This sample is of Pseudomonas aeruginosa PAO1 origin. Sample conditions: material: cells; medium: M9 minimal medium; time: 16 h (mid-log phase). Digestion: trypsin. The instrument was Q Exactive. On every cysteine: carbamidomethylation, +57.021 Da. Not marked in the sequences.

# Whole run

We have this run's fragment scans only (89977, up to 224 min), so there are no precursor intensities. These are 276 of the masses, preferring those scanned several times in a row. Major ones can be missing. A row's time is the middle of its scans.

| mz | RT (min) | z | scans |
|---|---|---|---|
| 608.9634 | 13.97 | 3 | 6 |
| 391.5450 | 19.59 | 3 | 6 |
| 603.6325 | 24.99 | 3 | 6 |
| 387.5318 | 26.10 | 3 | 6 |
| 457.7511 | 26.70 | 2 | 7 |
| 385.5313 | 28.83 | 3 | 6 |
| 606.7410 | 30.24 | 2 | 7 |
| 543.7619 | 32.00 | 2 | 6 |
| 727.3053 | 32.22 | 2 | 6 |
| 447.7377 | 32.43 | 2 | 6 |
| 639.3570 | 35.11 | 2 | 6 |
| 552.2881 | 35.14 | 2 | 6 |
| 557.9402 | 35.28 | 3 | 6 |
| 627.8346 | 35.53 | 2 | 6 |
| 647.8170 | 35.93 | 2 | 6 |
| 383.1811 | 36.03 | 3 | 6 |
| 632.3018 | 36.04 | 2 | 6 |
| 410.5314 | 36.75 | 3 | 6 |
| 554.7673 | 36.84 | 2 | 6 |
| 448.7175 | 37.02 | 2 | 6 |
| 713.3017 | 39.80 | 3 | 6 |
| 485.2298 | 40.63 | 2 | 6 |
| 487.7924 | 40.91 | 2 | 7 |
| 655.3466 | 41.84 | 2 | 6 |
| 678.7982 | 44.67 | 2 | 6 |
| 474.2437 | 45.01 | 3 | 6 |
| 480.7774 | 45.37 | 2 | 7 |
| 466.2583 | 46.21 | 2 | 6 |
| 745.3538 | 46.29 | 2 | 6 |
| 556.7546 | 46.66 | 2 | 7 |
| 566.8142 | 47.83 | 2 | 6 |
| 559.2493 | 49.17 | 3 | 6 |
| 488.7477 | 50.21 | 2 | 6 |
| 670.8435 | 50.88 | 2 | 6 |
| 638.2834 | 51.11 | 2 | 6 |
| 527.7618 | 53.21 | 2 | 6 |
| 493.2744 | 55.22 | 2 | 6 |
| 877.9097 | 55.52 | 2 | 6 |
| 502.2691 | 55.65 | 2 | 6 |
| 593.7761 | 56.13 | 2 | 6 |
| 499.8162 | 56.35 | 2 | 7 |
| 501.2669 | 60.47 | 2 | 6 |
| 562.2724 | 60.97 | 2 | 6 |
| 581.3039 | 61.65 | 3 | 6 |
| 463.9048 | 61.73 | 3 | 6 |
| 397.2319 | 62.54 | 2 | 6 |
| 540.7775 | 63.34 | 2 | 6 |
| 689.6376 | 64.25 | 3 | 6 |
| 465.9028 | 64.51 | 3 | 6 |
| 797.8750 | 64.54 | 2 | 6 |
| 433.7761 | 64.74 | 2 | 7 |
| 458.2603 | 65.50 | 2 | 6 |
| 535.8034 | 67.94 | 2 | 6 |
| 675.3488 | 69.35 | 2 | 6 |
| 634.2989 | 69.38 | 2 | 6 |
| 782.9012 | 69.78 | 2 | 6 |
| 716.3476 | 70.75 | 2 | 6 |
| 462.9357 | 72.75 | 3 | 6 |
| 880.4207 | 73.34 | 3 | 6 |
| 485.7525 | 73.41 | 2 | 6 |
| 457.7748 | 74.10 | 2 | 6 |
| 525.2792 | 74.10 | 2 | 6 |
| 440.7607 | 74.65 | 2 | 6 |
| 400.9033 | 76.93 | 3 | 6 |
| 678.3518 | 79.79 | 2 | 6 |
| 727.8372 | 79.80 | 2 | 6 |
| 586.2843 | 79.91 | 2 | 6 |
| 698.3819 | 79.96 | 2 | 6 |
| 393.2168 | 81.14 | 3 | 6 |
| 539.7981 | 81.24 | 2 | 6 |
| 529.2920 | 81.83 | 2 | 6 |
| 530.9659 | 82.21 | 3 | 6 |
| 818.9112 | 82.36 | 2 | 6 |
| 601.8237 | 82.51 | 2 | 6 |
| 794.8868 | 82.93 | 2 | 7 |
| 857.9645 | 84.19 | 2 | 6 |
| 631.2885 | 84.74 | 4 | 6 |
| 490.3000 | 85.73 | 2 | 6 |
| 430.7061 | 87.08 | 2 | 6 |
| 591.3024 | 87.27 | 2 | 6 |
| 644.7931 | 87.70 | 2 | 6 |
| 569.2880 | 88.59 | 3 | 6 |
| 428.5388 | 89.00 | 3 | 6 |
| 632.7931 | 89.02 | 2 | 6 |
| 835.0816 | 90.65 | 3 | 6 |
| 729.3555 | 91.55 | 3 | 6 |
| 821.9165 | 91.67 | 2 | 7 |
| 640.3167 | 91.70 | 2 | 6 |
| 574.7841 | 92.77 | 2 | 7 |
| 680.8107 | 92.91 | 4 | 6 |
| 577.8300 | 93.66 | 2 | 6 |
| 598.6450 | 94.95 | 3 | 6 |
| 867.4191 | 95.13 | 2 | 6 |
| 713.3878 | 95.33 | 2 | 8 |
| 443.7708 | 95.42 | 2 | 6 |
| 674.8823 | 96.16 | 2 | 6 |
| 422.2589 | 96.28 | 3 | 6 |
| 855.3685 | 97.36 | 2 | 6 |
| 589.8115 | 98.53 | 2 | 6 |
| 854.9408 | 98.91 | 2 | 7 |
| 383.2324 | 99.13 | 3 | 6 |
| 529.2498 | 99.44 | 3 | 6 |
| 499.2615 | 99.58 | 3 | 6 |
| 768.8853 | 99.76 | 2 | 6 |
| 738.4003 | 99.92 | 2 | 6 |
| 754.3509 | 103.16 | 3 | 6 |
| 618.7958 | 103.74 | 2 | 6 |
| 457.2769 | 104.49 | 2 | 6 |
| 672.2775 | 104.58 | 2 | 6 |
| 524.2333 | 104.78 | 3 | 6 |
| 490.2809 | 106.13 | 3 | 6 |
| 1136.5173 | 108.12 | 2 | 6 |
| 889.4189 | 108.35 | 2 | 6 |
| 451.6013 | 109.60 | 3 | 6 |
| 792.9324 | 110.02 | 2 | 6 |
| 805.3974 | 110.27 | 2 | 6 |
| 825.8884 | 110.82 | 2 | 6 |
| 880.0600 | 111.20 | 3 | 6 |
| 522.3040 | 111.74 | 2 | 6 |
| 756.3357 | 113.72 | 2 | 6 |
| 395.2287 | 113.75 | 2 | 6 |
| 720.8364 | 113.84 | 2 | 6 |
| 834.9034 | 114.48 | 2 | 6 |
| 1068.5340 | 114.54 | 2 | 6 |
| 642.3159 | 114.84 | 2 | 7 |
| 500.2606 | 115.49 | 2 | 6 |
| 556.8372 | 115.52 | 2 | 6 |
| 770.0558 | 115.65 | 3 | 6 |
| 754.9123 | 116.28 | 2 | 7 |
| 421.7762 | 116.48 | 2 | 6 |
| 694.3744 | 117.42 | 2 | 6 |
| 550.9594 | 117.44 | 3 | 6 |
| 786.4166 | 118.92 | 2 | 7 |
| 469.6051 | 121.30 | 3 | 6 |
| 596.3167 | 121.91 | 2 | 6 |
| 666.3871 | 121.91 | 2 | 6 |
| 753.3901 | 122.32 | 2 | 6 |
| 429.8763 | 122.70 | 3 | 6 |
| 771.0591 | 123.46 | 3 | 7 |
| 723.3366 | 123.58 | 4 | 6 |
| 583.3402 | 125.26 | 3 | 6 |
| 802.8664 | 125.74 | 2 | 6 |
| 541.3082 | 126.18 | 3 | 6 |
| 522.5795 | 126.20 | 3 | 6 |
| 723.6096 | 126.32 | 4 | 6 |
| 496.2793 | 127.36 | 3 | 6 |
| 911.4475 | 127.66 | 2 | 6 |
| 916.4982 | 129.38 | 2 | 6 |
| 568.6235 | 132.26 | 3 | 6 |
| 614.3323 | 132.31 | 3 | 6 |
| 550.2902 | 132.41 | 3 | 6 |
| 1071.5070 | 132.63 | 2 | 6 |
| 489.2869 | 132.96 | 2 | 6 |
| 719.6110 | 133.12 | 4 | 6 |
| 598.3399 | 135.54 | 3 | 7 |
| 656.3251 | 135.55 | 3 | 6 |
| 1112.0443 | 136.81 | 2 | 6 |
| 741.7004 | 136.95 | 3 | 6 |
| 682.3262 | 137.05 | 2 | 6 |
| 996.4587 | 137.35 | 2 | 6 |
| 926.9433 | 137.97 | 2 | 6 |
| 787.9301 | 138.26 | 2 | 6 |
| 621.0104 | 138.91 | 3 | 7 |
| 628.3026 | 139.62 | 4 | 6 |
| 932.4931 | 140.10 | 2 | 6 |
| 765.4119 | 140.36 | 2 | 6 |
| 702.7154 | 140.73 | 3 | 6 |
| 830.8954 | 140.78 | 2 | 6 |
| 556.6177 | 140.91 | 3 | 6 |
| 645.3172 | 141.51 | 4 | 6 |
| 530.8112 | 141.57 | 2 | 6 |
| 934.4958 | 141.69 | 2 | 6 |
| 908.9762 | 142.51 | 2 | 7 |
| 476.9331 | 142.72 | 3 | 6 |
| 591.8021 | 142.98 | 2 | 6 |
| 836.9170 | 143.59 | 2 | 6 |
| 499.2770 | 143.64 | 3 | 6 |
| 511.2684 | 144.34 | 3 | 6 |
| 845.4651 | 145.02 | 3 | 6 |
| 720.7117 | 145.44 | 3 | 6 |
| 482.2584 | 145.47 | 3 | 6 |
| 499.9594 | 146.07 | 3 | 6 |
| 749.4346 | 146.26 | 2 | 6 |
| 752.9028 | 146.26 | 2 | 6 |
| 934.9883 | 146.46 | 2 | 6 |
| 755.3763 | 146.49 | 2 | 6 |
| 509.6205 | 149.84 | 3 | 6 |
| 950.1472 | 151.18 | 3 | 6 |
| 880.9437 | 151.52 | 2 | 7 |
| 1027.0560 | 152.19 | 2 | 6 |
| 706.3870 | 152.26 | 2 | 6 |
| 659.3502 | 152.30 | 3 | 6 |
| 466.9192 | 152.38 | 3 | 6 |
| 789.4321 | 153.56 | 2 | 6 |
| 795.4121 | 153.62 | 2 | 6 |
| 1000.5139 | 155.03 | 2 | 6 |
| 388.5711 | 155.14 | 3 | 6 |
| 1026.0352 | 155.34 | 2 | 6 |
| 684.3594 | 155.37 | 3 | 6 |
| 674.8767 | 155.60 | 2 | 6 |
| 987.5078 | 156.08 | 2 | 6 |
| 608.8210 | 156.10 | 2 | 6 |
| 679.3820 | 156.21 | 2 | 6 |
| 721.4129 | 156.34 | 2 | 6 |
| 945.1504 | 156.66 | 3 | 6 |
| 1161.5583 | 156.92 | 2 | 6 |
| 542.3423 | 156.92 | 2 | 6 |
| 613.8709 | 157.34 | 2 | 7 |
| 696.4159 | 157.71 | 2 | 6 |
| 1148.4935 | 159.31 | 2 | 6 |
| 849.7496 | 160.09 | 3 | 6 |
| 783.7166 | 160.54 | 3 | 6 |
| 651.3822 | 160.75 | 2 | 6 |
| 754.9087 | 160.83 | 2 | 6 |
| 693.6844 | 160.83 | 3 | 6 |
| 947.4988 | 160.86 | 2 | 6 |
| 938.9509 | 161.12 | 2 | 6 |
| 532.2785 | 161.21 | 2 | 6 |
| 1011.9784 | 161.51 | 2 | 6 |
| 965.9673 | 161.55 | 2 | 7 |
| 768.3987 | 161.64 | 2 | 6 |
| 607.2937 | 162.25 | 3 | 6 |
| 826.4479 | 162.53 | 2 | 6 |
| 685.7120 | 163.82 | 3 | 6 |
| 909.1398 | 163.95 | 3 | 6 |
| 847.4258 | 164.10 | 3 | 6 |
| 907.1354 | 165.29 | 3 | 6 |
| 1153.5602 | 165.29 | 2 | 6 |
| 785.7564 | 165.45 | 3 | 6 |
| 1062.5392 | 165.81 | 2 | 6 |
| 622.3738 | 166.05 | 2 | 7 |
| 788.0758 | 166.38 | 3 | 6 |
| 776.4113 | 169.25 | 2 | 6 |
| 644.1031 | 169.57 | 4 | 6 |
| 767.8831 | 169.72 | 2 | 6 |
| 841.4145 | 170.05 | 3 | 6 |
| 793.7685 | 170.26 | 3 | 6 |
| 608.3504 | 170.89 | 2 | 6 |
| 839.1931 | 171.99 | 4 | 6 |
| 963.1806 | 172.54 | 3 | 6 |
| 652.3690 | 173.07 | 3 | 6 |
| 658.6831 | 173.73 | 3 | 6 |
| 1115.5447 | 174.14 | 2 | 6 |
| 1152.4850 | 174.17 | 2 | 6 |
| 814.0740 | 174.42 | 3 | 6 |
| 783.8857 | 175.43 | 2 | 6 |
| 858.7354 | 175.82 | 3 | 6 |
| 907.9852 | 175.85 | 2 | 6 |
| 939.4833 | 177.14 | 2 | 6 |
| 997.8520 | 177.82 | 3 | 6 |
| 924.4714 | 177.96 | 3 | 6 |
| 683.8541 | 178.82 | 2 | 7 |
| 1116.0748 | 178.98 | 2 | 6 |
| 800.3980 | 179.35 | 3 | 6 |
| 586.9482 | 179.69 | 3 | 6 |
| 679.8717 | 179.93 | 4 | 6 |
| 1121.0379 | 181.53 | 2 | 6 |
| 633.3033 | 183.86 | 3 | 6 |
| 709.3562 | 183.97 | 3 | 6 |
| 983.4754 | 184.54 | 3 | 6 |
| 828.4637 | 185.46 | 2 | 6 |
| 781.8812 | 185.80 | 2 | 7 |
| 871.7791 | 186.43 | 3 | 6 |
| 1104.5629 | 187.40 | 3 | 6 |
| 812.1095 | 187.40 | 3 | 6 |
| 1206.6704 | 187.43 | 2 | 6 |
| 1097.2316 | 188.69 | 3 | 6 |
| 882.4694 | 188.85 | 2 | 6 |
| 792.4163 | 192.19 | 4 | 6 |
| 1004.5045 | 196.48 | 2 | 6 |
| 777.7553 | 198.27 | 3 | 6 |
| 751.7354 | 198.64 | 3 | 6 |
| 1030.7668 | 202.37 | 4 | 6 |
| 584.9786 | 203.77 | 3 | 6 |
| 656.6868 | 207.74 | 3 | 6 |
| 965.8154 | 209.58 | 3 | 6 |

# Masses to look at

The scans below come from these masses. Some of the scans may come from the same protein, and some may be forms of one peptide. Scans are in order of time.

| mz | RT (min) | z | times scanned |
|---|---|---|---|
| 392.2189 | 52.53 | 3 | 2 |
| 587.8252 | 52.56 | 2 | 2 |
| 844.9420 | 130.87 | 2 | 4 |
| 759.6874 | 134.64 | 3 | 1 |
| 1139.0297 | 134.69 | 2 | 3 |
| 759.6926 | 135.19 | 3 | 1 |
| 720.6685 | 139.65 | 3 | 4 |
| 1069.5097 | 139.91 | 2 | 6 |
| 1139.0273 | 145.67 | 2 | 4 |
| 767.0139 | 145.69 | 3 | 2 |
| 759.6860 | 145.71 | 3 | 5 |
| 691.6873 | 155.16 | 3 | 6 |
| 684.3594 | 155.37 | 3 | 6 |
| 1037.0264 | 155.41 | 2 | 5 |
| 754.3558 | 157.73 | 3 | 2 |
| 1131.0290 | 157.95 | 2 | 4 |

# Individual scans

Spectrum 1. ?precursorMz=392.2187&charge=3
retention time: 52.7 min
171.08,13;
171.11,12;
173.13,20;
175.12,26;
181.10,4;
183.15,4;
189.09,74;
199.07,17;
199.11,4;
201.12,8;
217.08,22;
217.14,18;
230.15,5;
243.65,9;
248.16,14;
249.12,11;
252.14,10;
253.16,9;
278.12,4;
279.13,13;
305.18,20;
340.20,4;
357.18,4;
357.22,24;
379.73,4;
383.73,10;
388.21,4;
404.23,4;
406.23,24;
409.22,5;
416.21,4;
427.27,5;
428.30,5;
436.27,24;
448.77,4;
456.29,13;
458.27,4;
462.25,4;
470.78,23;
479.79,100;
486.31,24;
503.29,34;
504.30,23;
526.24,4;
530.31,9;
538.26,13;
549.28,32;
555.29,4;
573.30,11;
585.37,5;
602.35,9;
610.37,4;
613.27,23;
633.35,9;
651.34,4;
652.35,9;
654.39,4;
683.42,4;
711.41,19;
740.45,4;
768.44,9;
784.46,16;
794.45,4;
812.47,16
Annotated peaks: 248.16: y2 +TK, 305.18: y3 +G, 406.23: y4 +T, 503.29: y5 +P, 252.14: y5^2+, 602.35: y6 +V, 379.73: y7^2+ +R, 436.27: y8^2+ +L, 479.79: y9^2+ +S, 530.31: y10^2+ +T, 217.08: b2 +DT, 573.30: b5 +SLR, 230.15: y2-H2O, 388.21: y4-H2O, 740.45: y7-H2O, 427.27: y8-H2O^2+, 470.78: y9-H2O^2+, 199.07: b2-H2O, 555.29: b5-H2O, 189.09: a2, 171.11: internal PT-CO, 173.13: internal SL-CO, 181.10: internal PT-H2O, 199.11: internal PT, 201.12: internal SL, 357.18: internal PTGT, 357.22: internal SLR, 456.29: internal SLRV, 458.27: internal TSLR
Possible identities:
1) DTSLRVPTGTK: 99%

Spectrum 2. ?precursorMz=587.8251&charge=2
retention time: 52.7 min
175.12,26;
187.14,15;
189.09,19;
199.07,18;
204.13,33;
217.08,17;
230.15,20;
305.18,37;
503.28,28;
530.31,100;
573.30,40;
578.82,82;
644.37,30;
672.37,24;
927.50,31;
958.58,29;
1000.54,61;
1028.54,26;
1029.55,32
The same neutral mass as scan 1, in a different charge state and at about the same time. Shared peaks include scan 1's b2, b5, y3, y5 and y10^2+.
Annotated peaks: 305.18: y3 +GTK, 503.28: y5 +PT, 958.58: y9, 530.31: y10^2+ +T, 217.08: b2 +DT, 573.30: b5 +SLR, 672.37: b6 +V, 927.50: b9 +PTG, 1028.54: b10 +T, 230.15: y2-H2O, 199.07: b2-H2O, 189.09: a2, 644.37: a6, 1000.54: a10, 578.82: p-H2O^2+, 1029.55: b10 13C
Possible identities:
1) DTSLRVPTGTK: 99%

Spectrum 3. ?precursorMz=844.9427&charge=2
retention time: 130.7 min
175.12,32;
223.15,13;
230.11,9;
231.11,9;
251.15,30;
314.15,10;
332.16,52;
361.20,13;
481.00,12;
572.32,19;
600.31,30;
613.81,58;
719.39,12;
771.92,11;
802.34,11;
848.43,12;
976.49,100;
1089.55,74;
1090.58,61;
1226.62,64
Annotated peaks: 175.12: y1 +R, 719.39: y6, 848.43: y7 +E, 976.49: y8 +Q, 1089.55: y9 +I, 1226.62: y10 +H, 613.81: y10^2+, 600.31: b5, 231.11: b2-H2O, 332.16: b3-H2O, 223.15: internal IH-CO, 251.15: internal IH
Possible identities:
1) FTTIHIQELTCVAR: 90%

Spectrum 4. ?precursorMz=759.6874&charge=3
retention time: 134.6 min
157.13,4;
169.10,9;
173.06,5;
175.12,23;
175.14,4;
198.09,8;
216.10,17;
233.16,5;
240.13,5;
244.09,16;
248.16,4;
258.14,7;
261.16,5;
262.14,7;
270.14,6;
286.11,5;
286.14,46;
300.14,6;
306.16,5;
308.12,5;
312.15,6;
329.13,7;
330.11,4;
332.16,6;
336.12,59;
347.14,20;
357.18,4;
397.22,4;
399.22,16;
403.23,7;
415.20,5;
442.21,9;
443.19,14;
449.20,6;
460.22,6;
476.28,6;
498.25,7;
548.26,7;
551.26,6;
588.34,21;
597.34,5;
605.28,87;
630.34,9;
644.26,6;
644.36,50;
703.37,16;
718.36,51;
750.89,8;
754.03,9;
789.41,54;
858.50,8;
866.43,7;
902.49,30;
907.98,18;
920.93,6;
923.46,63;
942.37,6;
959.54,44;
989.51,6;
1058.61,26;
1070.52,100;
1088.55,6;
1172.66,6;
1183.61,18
Annotated peaks: 175.12: y1 +R, 306.16: y2 +M, 548.26: y4 +QN, 605.28: y5 +G, 718.36: y6 +L, 789.41: y7 +A, 902.49: y8 +L, 1088.55: y10 +GE, 173.06: b2 +GD, 286.14: b3 +I, 399.22: b4 +L, 258.14: a3, 244.09: internal ADG, 357.18: internal LADG
Possible identities:
1) GDILADGPSTDM[Oxidation]GELALGQNMR: 99%

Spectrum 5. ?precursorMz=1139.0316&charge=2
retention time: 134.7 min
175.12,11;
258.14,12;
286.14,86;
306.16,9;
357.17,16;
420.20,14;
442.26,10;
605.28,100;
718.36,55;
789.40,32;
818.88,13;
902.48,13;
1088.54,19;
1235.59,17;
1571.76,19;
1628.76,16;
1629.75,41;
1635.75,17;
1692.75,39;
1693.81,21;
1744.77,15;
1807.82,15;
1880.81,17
The same neutral mass as scan 4, in a different charge state and at about the same time. Shared peaks include that scan's b3, y1, y2, y5, y6, y7, y8 and y10.
Annotated peaks: 175.12: y1 +R, 306.16: y2 +M, 420.20: y3 +N, 605.28: y5 +GQ, 718.36: y6 +L, 789.40: y7 +A, 902.48: y8 +L, 1088.54: y10 +GE, 1235.59: y11 +M[Oxidation], 1635.75: y15, 1692.75: y16 +G, 286.14: b3 +GDI, 1628.76: y16-CH4SO, 258.14: a3, 357.17: internal LADG
Possible identities:
1) GDILADGPSTDM[Oxidation]GELALGQNMR: 98%

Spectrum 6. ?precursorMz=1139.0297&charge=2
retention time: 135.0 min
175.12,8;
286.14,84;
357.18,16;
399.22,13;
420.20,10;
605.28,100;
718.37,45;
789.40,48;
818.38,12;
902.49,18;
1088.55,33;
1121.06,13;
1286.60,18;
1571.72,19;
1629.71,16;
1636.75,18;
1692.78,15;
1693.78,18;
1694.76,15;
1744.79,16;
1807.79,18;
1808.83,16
The same precursor as scan 5 and at about the same time. The peaks in common include that scan's y1, y3, y5, y6, y7, y8, y10 and y16.
Annotated peaks: 175.12: y1 +R, 420.20: y3 +NM, 605.28: y5 +GQ, 718.37: y6 +L, 789.40: y7 +A, 902.49: y8 +L, 1088.55: y10 +GE, 818.38: y15^2+, 1692.78: y16 +G, 1807.79: y17 +D, 286.14: b3 +GDI, 399.22: b4 +L, 357.18: internal LADG, 1693.78: y16 13C
Possible identities:
1) GDILADGPSTDM[Oxidation]GELALGQNMR: 99%

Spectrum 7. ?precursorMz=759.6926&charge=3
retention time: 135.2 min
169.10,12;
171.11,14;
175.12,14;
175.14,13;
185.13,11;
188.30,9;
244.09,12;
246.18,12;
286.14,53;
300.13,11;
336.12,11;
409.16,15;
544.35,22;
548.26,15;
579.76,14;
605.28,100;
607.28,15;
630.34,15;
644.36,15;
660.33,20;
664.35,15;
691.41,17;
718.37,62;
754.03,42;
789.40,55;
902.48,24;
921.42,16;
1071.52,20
The same neutral mass as scan 5, in a different charge state. Shared peaks include scan 5's b3, y1, y5, y6, y7 and y8.
Annotated peaks: 175.12: y1 +R, 548.26: y4 +QNM, 605.28: y5 +G, 718.37: y6 +L, 789.40: y7 +A, 902.48: y8 +L, 286.14: b3 +GDI, 1071.52: y10-NH3, 171.11: internal LG, 185.13: internal LA, 244.09: internal ADG
Possible identities:
1) GDILADGPSTDM[Oxidation]GELALGQNMR: 90%

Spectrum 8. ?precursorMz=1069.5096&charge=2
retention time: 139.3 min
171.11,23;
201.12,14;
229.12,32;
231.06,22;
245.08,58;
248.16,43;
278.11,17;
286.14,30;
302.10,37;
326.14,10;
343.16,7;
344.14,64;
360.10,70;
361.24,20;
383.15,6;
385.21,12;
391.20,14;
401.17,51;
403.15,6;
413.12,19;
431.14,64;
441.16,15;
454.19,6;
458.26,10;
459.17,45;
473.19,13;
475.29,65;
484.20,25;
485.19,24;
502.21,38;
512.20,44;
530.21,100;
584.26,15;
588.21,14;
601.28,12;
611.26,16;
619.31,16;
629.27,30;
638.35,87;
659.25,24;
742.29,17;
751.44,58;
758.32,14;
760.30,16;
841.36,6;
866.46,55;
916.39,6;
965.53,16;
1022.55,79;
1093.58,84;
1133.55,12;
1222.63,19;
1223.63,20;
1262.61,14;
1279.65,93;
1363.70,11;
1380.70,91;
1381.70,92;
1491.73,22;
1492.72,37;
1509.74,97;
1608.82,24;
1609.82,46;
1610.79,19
Annotated peaks: 248.16: y2 +TK, 361.24: y3 +L, 475.29: y4 +N, 638.35: y5 +Y, 751.44: y6 +I, 866.46: y7 +D, 965.53: y8 +V, 1022.55: y9 +G, 1093.58: y10 +A, 1222.63: y11 +E, 1279.65: y12 +G, 1380.70: y13 +T, 1509.74: y14 +E, 1608.82: y15 +V, 171.11: b2 +VA, 286.14: b3 +D, 401.17: b4 +D, 530.21: b5 +E, 629.27: b6 +V, 758.32: b7 +E, 916.39: b9 +TG, 458.26: y4-NH3, 1262.61: y12-NH3, 1491.73: y14-H2O, 1492.72: y14-NH3, 383.15: b4-H2O, 512.20: b5-H2O, 611.26: b6-H2O, 841.36: b8-H2O, 502.21: a5, 601.28: a6, 201.12: internal EV-CO, 229.12: internal EV, 231.06: internal DD, 245.08: internal DE, 278.11: internal YN, 302.10: internal ADD, 326.14: internal DEV-H2O, 343.16: internal AGVD, 344.14: internal DEV, 360.10: internal DDE, 385.21: internal GVDI, 391.20: internal IYN, 431.14: internal ADDE, 459.17: internal DDEV, 473.19: internal DEVE, 1223.63: y11 13C, 1381.70: y13 13C, 1609.82: y15 13C
Possible identities:
1) VADDEVETGEAGVDIYNLTK: 99%

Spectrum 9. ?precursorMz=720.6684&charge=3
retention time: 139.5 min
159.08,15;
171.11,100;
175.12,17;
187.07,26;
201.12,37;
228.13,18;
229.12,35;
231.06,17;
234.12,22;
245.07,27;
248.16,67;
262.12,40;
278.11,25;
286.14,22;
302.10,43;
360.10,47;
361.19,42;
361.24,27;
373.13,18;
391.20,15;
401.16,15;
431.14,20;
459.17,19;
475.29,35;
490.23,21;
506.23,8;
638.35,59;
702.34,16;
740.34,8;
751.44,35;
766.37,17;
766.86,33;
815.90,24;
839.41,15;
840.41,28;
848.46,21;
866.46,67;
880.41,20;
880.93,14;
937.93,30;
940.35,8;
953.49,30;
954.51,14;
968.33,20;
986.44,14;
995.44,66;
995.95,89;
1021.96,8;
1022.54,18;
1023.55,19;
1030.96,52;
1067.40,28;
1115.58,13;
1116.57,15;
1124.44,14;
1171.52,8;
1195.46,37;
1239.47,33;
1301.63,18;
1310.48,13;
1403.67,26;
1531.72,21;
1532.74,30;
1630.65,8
Relative to scan 8, this peptide measures about 21.98 Da heavier. Shared peaks include scan 8's b4, y2, y3, y4, y5, y6, y7 and y9. Shifted by that mass: that scan's y12 to 1301.63, y14 to 1531.72.
Annotated peaks: 248.16: y2 +TK, 361.24: y3 +L, 475.29: y4 +N, 638.35: y5 +Y, 751.44: y6 +I, 866.46: y7 +D, 1022.54: y9 +GV, 1301.63: y12 +GE[Cation:Na]A, 1531.72: y14 +ET, 766.37: y14^2+, 815.90: y15^2+ +V, 880.41: y16^2+ +E, 937.93: y17^2+ +D, 995.44: y18^2+ +D, 1030.96: y19^2+ +A, 171.11: b2 +VA, 286.14: b3 +D, 401.16: b4 +D, 1067.40: b10, 1195.46: b12 +AG, 848.46: y7-H2O, 986.44: y18-H2O^2+, 1021.96: y19-H2O^2+, 159.08: internal TG, 187.07: internal AD, 201.12: internal EV-CO, 228.13: internal NL, 229.12: internal EV, 231.06: internal DD, 245.07: internal DE, 278.11: internal YN, 302.10: internal ADD, 360.10: internal DDE, 391.20: internal IYN, 431.14: internal ADDE, 459.17: internal DDEV, 506.23: internal DIYN, 995.95: y18^2+ 13C
Possible identities:
1) VADDEVETGEAGVDIYNLTK with a sodium ion in place of a proton (+21.982 Da); the site is not settled: 90%

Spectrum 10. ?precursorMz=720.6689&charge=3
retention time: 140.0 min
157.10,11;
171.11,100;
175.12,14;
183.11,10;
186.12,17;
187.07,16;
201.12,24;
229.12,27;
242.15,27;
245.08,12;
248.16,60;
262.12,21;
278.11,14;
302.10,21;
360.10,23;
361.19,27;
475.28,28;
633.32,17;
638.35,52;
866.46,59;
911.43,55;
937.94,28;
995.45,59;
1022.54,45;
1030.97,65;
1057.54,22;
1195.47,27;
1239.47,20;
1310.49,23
Annotated peaks: 248.16: y2 +TK, 475.28: y4 +NL, 638.35: y5 +Y, 866.46: y7 +DI, 937.94: y17^2+, 995.45: y18^2+ +D, 1030.97: y19^2+ +A, 171.11: b2 +VA, 1195.47: b12, 157.10: internal GV, 187.07: internal AD, 201.12: internal EV-CO, 229.12: internal EV, 278.11: internal YN
Possible identities:
1) VADDEVETGEAGVDIYNLTK + a sodium ion in place of a proton (+21.982 Da) (site open): 40%

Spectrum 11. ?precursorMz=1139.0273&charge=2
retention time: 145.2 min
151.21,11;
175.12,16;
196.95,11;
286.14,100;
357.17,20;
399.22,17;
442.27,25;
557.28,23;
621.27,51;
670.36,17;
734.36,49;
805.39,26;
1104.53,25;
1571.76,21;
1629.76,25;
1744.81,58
Same neutral mass as scan 4, in a different charge state, but 11 min later. A modification may sit on another residue here, which would move the fragments between the two sites. Shared peaks include scan 4's b3, b4 and y1.
Annotated peaks: 175.12: y1 +R, 621.27: y5, 734.36: y6 +L, 805.39: y7 +A, 1104.53: y10 +GEL, 286.14: b3 +GDI, 399.22: b4 +L, 557.28: y5-CH4SO, 670.36: y6-CH4SO, 357.17: internal LADG
Possible identities:
1) GDILADGPSTDMGELALGQNM[Oxidation]R: 90%

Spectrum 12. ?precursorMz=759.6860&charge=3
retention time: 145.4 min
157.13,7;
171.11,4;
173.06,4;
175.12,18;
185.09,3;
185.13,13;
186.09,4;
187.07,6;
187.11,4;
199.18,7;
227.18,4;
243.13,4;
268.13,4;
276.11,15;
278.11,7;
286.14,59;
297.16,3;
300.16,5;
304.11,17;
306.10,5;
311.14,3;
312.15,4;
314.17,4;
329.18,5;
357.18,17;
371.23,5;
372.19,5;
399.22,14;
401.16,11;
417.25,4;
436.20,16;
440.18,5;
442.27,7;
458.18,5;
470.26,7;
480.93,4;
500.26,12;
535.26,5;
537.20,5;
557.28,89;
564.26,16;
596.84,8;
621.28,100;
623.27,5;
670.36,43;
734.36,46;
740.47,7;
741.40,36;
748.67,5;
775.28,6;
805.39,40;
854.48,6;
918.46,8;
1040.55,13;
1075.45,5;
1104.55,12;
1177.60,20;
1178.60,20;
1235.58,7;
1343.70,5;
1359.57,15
The same neutral mass as scan 11, at another charge and at about the same time. Recurring here: that scan's b3, b4, y1, y5, y6, y7 and y10.
Annotated peaks: 175.12: y1 +R, 436.20: y3 +NM[Oxidation], 564.26: y4 +Q, 621.28: y5 +G, 311.14: y5^2+, 734.36: y6 +L, 805.39: y7 +A, 1104.55: y10 +GEL, 1235.58: y11 +M, 173.06: b2 +GD, 286.14: b3 +I, 399.22: b4 +L, 470.26: b5 +A, 1359.57: b14, 372.19: y3-CH4SO, 500.26: y4-CH4SO, 557.28: y5-CH4SO, 670.36: y6-CH4SO, 741.40: y7-CH4SO, 854.48: y8-CH4SO, 1040.55: y10-CH4SO, 268.13: b3-H2O, 371.23: a4, 442.27: a5, 157.13: internal LA-CO, 171.11: internal LG, 185.09: internal PS, 185.13: internal LA, 186.09: internal GQ, 187.07: internal AD, 199.18: internal IL-CO, 227.18: internal IL, 243.13: internal EL, 300.16: internal LAD, 314.17: internal ELA, 357.18: internal LADG, 401.16: internal PSTD
Possible identities:
1) GDILADGPSTDMGELALGQNM[Oxidation]R: 99%

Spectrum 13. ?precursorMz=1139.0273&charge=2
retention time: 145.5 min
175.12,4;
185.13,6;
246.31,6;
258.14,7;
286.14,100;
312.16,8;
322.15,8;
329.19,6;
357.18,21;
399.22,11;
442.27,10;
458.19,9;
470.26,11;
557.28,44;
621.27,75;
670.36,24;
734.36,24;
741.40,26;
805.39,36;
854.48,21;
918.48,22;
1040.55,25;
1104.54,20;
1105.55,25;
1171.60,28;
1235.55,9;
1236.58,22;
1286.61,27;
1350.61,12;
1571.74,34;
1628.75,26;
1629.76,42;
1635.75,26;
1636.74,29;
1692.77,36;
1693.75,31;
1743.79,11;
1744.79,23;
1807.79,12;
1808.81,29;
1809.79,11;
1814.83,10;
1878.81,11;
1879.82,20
Same precursor as scan 11 and at about the same time. The peaks in common include that scan's b3, b4, y1, y5, y6, y7 and y10.
Annotated peaks: 175.12: y1 +R, 322.15: y2 +M[Oxidation], 621.27: y5 +GQN, 734.36: y6 +L, 805.39: y7 +A, 918.48: y8 +L, 1104.54: y10 +GE, 1350.61: y12 +DM, 1635.75: y15 +PST, 1692.77: y16 +G, 1807.79: y17 +D, 1878.81: y18 +A, 286.14: b3 +GDI, 399.22: b4 +L, 470.26: b5 +A, 557.28: y5-CH4SO, 670.36: y6-CH4SO, 741.40: y7-CH4SO, 854.48: y8-CH4SO, 1040.55: y10-CH4SO, 1286.61: y12-CH4SO, 1571.74: y15-CH4SO, 1743.79: y17-CH4SO, 1814.83: y18-CH4SO, 258.14: a3, 442.27: a5, 185.13: internal LA, 357.18: internal LADG, 1636.74: y15 13C, 1744.79: y17-CH4SO 13C, 1879.82: y18 13C
Possible identities:
1) GDILADGPSTDMGELALGQNM[Oxidation]R: 99%

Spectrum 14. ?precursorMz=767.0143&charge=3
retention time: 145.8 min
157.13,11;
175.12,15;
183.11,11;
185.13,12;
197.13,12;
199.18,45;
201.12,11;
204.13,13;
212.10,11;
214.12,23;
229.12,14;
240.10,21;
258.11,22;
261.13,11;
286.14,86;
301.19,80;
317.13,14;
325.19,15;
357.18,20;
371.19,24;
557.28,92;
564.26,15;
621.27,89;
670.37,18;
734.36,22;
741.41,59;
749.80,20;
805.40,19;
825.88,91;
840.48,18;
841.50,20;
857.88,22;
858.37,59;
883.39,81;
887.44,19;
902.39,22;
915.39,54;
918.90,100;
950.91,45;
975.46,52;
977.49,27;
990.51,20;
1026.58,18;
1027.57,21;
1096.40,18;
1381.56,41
Annotated peaks: 175.12: y1 +R, 564.26: y4 +QNM[Oxidation], 621.27: y5 +G, 734.36: y6 +L, 805.40: y7 +A, 857.88: y16^2+, 915.39: y17^2+ +D, 950.91: y18^2+ +A, 286.14: b3 +GDI, 1381.56: b14, 557.28: y5-CH4SO, 670.37: y6-CH4SO, 825.88: y16-CH4SO^2+, 883.39: y17-CH4SO^2+, 357.18: internal LADG
Possible identities:
1) GDILADGPSTDMGELALGQNM[Oxidation]R plus a sodium ion in place of a proton (+21.982 Da), site not determined: 40%

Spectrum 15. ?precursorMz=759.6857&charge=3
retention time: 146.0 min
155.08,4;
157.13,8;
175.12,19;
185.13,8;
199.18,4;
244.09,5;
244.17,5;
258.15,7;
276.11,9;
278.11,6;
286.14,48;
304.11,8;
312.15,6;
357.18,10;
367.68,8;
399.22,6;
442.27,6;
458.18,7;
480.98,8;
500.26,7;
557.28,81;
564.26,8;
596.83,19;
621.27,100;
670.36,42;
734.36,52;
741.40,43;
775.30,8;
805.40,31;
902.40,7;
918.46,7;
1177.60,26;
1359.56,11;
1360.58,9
The same precursor as scan 12. The peaks in common include that scan's b3, b4, b14, y1, y4, y5, y6 and y7.
Annotated peaks: 175.12: y1 +R, 564.26: y4 +QNM[Oxidation], 621.27: y5 +G, 734.36: y6 +L, 367.68: y6^2+, 805.40: y7 +A, 286.14: b3 +GDI, 399.22: b4 +L, 1359.56: b14, 500.26: y4-CH4SO, 557.28: y5-CH4SO, 670.36: y6-CH4SO, 741.40: y7-CH4SO, 258.15: a3, 155.08: internal GP, 157.13: internal LA-CO, 185.13: internal LA, 244.09: internal ADG, 357.18: internal LADG
Possible identities:
1) GDILADGPSTDMGELALGQNM[Oxidation]R: 90%

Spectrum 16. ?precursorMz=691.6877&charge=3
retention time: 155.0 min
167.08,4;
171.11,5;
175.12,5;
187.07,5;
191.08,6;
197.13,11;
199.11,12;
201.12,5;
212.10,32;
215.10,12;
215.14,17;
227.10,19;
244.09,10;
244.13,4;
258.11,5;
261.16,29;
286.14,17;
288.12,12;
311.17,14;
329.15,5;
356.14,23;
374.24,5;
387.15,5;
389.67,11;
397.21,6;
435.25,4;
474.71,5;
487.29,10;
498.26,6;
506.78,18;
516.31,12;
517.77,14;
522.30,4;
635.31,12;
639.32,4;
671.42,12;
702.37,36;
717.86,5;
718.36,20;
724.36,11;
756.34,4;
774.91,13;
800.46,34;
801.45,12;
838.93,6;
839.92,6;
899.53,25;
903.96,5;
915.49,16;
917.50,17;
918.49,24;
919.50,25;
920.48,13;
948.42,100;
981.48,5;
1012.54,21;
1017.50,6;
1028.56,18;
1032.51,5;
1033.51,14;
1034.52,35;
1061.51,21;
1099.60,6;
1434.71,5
Annotated peaks: 261.16: y2 +NK, 374.24: y3 +L, 516.31: y5 +AA, 702.37: y7 +GE, 801.45: y8 +V, 915.49: y9 +N, 1012.54: y10 +P, 506.78: y10^2+, 1434.71: y14, 717.86: y14^2+, 838.93: y16^2+ +EI, 171.11: b2 +LG, 397.21: b4 +PE, 948.42: b9, 1061.51: b10 +I, 244.13: y2-NH3, 498.26: y10-NH3^2+, 1033.51: a10, 258.11: internal GEA, 286.14: internal VGE, 311.17: internal PNV, 329.15: internal GEAA, 356.14: internal PEE
Possible identities:
1) LGPEEITADIPNVGEAALNK, carrying a sodium ion in place of a proton (+21.982 Da) at an undetermined site: 90%

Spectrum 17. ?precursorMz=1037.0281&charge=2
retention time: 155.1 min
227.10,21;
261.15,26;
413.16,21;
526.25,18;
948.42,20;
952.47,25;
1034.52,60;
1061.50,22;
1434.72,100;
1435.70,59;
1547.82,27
Annotated peaks: 261.15: y2 +NK, 1434.72: y14, 1547.82: y15 +I, 526.25: b5, 948.42: b9, 1061.50: b10 +I, 227.10: internal PE, 413.16: internal GPEE
Possible identities:
1) LGPEEITADIPNVGEAALNK and a sodium ion in place of a proton (+21.982 Da), position not fixed by the fragments: 40%

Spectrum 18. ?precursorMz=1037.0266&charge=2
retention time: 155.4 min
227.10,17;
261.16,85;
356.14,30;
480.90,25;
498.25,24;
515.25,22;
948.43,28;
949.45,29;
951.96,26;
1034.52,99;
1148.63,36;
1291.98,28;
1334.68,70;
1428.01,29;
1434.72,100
Annotated peaks: 261.16: y2 +NK, 1434.72: y14, 951.96: y18^2+, 948.43: b9, 498.25: y10-NH3^2+, 227.10: internal PE, 356.14: internal PEE
Possible identities:
1) LGPEEITADIPNVGEAALNK and a sodium ion in place of a proton (+21.982 Da), position not fixed by the fragments: 40%

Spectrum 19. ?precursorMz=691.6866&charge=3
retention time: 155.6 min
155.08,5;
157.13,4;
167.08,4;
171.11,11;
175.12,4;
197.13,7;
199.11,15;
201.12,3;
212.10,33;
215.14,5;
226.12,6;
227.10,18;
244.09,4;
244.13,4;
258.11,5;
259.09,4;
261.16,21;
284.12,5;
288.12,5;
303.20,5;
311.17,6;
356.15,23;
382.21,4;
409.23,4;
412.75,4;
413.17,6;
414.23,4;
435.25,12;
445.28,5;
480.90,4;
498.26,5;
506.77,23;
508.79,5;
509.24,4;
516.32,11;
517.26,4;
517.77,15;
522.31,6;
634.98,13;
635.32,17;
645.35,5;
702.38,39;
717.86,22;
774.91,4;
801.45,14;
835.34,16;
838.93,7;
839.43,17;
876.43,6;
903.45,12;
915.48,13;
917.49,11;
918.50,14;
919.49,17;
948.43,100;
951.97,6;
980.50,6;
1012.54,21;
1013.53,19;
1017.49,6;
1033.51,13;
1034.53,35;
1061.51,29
The same precursor as scan 16. Shared peaks include scan 16's y5, y7, y8, y9, y10, y10^2+, y14^2+ and y16^2+.
Annotated peaks: 261.16: y2 +NK, 445.28: y4 +AL, 516.32: y5 +A, 645.35: y6 +E, 702.38: y7 +G, 801.45: y8 +V, 915.48: y9 +N, 1012.54: y10 +P, 506.77: y10^2+, 717.86: y14^2+, 838.93: y16^2+ +EI, 903.45: y17^2+ +E, 951.97: y18^2+ +P, 634.98: y18^3+, 980.50: y19^2+ +G, 171.11: b2 +LG, 948.43: b9, 1061.51: b10 +I, 244.13: y2-NH3, 498.26: y10-NH3^2+, 1033.51: a10, 155.08: internal GP, 197.13: internal IT-H2O, 199.11: internal PE-CO, 212.10: internal PN, 215.14: internal IT, 227.10: internal PE, 258.11: internal GEA, 259.09: internal EE, 284.12: internal GPE, 311.17: internal PNV, 356.15: internal PEE, 413.17: internal GPEE, 635.32: y18^3+ 13C
Possible identities:
1) LGPEEITADIPNVGEAALNK plus a sodium ion in place of a proton (+21.982 Da), site not determined: 90%

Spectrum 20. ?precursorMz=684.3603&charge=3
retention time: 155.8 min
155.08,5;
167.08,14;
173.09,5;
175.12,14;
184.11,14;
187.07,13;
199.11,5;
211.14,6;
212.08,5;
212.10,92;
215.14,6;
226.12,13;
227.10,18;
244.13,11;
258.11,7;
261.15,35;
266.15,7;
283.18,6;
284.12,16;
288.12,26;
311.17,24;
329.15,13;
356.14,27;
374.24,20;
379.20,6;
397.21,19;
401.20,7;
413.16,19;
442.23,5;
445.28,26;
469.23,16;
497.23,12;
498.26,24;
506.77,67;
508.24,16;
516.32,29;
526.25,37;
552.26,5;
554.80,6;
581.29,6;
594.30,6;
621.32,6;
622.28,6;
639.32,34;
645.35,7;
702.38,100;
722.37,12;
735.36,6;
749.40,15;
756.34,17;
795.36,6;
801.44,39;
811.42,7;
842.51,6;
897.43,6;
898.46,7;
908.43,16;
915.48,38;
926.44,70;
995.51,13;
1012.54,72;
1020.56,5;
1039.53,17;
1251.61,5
Compared with scan 19, the neutral mass is about 21.98 Da lighter. Recurring here: that scan's y4, y5, y6, y7, y8, y9, y10 and y10^2+. Shifted by that mass: scan 19's b9 to 926.44, b10 to 1039.53.
Annotated peaks: 261.15: y2 +NK, 374.24: y3 +L, 445.28: y4 +A, 516.32: y5 +A, 645.35: y6 +E, 702.38: y7 +G, 801.44: y8 +V, 915.48: y9 +N, 1012.54: y10 +P, 506.77: y10^2+, 397.21: b4, 526.25: b5 +E, 811.42: b8 +ITA, 926.44: b9 +D, 1039.53: b10 +I, 244.13: y2-NH3, 898.46: y9-NH3, 995.51: y10-NH3, 498.26: y10-NH3^2+, 554.80: y11-NH3^2+, 379.20: b4-H2O, 508.24: b5-H2O, 621.32: b6-H2O, 722.37: b7-H2O, 908.43: b9-H2O, 155.08: internal GP, 173.09: internal TA, 184.11: internal PN-CO, 187.07: internal AD, 199.11: internal PE-CO, 211.14: internal IP, 212.10: internal PN, 215.14: internal IT, 227.10: internal PE, 258.11: internal GEA, 284.12: internal GPE, 288.12: internal TAD, 311.17: internal PNV, 329.15: internal GEAA, 356.14: internal PEE, 401.20: internal ITAD, 413.16: internal GPEE, 469.23: internal PEEI, 497.23: internal PNVGE
Possible identities:
1) LGPEEITADIPNVGEAALNK: 99%

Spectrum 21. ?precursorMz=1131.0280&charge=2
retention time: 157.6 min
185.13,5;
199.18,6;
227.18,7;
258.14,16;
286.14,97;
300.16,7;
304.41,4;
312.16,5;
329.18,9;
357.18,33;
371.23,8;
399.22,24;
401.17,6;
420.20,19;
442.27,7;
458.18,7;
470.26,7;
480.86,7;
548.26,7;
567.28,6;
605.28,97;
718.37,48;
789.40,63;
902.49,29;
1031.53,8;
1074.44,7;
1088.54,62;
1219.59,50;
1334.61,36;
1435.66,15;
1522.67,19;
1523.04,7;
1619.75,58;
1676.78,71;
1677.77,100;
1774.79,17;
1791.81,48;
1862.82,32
Compared with scan 15, this peptide measures about 15.99 Da lighter. Shared peaks include that scan's b3 and b4. Moved by the same mass: scan 15's y4 to 548.26, y5 to 605.28, y6 to 718.37, y7 to 789.40.
Annotated peaks: 420.20: y3 +NMR, 548.26: y4 +Q, 605.28: y5 +G, 718.37: y6 +L, 789.40: y7 +A, 902.49: y8 +L, 1031.53: y9 +E, 1088.54: y10 +G, 1219.59: y11 +M, 1334.61: y12 +D, 1435.66: y13 +T, 1522.67: y14 +S, 1619.75: y15 +P, 1676.78: y16 +G, 1791.81: y17 +D, 1862.82: y18 +A, 286.14: b3 +GDI, 399.22: b4 +L, 470.26: b5 +A, 1774.79: y17-NH3, 567.28: b6-H2O, 258.14: a3, 371.23: a4, 442.27: a5, 185.13: internal LA, 199.18: internal IL-CO, 227.18: internal IL, 300.16: internal LAD, 357.18: internal LADG, 401.17: internal PSTD, 1677.77: y16 13C
Possible identities:
1) GDILADGPSTDMGELALGQNMR: 99%

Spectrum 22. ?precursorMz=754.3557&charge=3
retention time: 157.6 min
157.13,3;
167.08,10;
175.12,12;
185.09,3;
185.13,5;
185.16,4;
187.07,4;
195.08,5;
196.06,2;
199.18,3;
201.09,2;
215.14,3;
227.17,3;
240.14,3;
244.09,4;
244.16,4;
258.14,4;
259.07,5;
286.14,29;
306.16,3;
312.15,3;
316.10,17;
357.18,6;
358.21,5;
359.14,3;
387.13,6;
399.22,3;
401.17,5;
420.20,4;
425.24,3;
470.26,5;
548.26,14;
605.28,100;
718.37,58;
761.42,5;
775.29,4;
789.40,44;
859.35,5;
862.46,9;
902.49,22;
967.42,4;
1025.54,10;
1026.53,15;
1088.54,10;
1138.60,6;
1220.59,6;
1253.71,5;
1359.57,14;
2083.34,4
The same neutral mass as scan 21, in a different charge state and at about the same time. The peaks in common include that scan's b5, y3, y4, y5, y6, y7, y8 and y10.
Annotated peaks: 175.12: y1 +R, 306.16: y2 +M, 420.20: y3 +N, 548.26: y4 +Q, 605.28: y5 +G, 718.37: y6 +L, 789.40: y7 +A, 902.49: y8 +L, 1088.54: y10 +GE, 286.14: b3 +GDI, 399.22: b4 +L, 470.26: b5 +A, 1359.57: b14, 258.14: a3, 157.13: internal LA-CO, 167.08: internal PS-H2O, 185.09: internal PS, 185.13: internal LA, 187.07: internal AD, 199.18: internal IL-CO, 227.17: internal IL, 244.09: internal ADG, 357.18: internal LADG, 401.17: internal PSTD
Possible identities:
1) GDILADGPSTDMGELALGQNMR: 99%

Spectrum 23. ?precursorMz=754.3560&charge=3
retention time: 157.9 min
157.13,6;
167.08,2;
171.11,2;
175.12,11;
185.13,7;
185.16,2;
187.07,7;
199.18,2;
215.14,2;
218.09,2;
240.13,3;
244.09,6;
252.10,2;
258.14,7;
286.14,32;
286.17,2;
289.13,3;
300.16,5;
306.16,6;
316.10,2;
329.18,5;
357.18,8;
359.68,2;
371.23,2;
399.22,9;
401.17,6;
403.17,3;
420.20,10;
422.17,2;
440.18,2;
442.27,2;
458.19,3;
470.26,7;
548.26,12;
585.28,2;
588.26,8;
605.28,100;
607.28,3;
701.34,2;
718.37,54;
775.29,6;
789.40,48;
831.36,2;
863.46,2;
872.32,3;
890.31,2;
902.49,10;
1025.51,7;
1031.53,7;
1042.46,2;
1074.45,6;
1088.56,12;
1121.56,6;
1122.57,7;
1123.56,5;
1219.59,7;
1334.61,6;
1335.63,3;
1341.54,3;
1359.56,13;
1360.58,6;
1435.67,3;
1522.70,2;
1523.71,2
The same precursor as scan 22 and at about the same time. Recurring here: scan 22's y2, y3, y4, y5, y6, y7, y8 and y10.
Annotated peaks: 175.12: y1 +R, 306.16: y2 +M, 420.20: y3 +N, 548.26: y4 +Q, 605.28: y5 +G, 718.37: y6 +L, 359.68: y6^2+, 789.40: y7 +A, 902.49: y8 +L, 1031.53: y9 +E, 1088.56: y10 +G, 1219.59: y11 +M, 1334.61: y12 +D, 1435.67: y13 +T, 1522.70: y14 +S, 286.14: b3 +GDI, 399.22: b4 +L, 470.26: b5 +A, 585.28: b6 +D, 1042.46: b11, 1359.56: b14 +MGE, 289.13: y2-NH3, 403.17: y3-NH3, 588.26: y5-NH3, 701.34: y6-NH3, 1341.54: b14-H2O, 258.14: a3, 371.23: a4, 442.27: a5, 157.13: internal LA-CO, 171.11: internal LG, 185.13: internal LA, 187.07: internal AD, 244.09: internal ADG, 300.16: internal LAD, 357.18: internal LADG, 401.17: internal PSTD
Possible identities:
1) GDILADGPSTDMGELALGQNMR: 99%

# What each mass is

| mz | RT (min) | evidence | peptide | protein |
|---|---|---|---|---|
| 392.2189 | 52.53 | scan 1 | DTSLRVPTGTK | rpoB |
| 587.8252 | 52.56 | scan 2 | DTSLRVPTGTK | rpoB |
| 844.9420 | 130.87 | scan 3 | FTTIHIQELTCVAR | rpoB |
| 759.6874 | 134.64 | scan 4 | GDILADGPSTDM[Oxidation]GELALGQNMR | rpoB |
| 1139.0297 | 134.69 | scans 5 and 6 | GDILADGPSTDM[Oxidation]GELALGQNMR | rpoB |
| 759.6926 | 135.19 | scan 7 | GDILADGPSTDM[Oxidation]GELALGQNMR | rpoB |
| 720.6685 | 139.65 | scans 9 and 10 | VADDEVETGEAGVDIYNLTK + a sodium ion in place of a proton (+21.982 Da) (site open) | rpoB |
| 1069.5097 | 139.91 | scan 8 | VADDEVETGEAGVDIYNLTK | rpoB |
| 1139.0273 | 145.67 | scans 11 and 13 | GDILADGPSTDMGELALGQNM[Oxidation]R | rpoB |
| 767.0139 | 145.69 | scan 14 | GDILADGPSTDMGELALGQNM[Oxidation]R + a sodium ion in place of a proton (+21.982 Da) (site open) (only a guess) | rpoB, if the peptide is right |
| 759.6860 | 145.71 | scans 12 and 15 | GDILADGPSTDMGELALGQNM[Oxidation]R | rpoB |
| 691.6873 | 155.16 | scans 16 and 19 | LGPEEITADIPNVGEAALNK, carrying a sodium ion in place of a proton (+21.982 Da) at an undetermined site | rpoB |
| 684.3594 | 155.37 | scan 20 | LGPEEITADIPNVGEAALNK | rpoB |
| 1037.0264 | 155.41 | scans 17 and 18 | LGPEEITADIPNVGEAALNK, carrying a sodium ion in place of a proton (+21.982 Da) at an undetermined site (only a guess) | rpoB, if the peptide is right |
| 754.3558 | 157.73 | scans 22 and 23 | GDILADGPSTDMGELALGQNMR | rpoB |
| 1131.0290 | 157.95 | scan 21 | GDILADGPSTDMGELALGQNMR | rpoB |

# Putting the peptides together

- Scans 1, 2, 3, 4, 5, 6, 7, 8, 9, 11, 12, 13, 15, 16, 19, 20, 21, 22 and 23: 5 peptides of DNA-directed RNA polymerase subunit beta (rpoB, Q51561). These scans cover residues 741-760, 785-806, 833-846, 850-869 and 920-930 of its 1357 residues. Scans 10, 14, 17 and 18 may belong here too.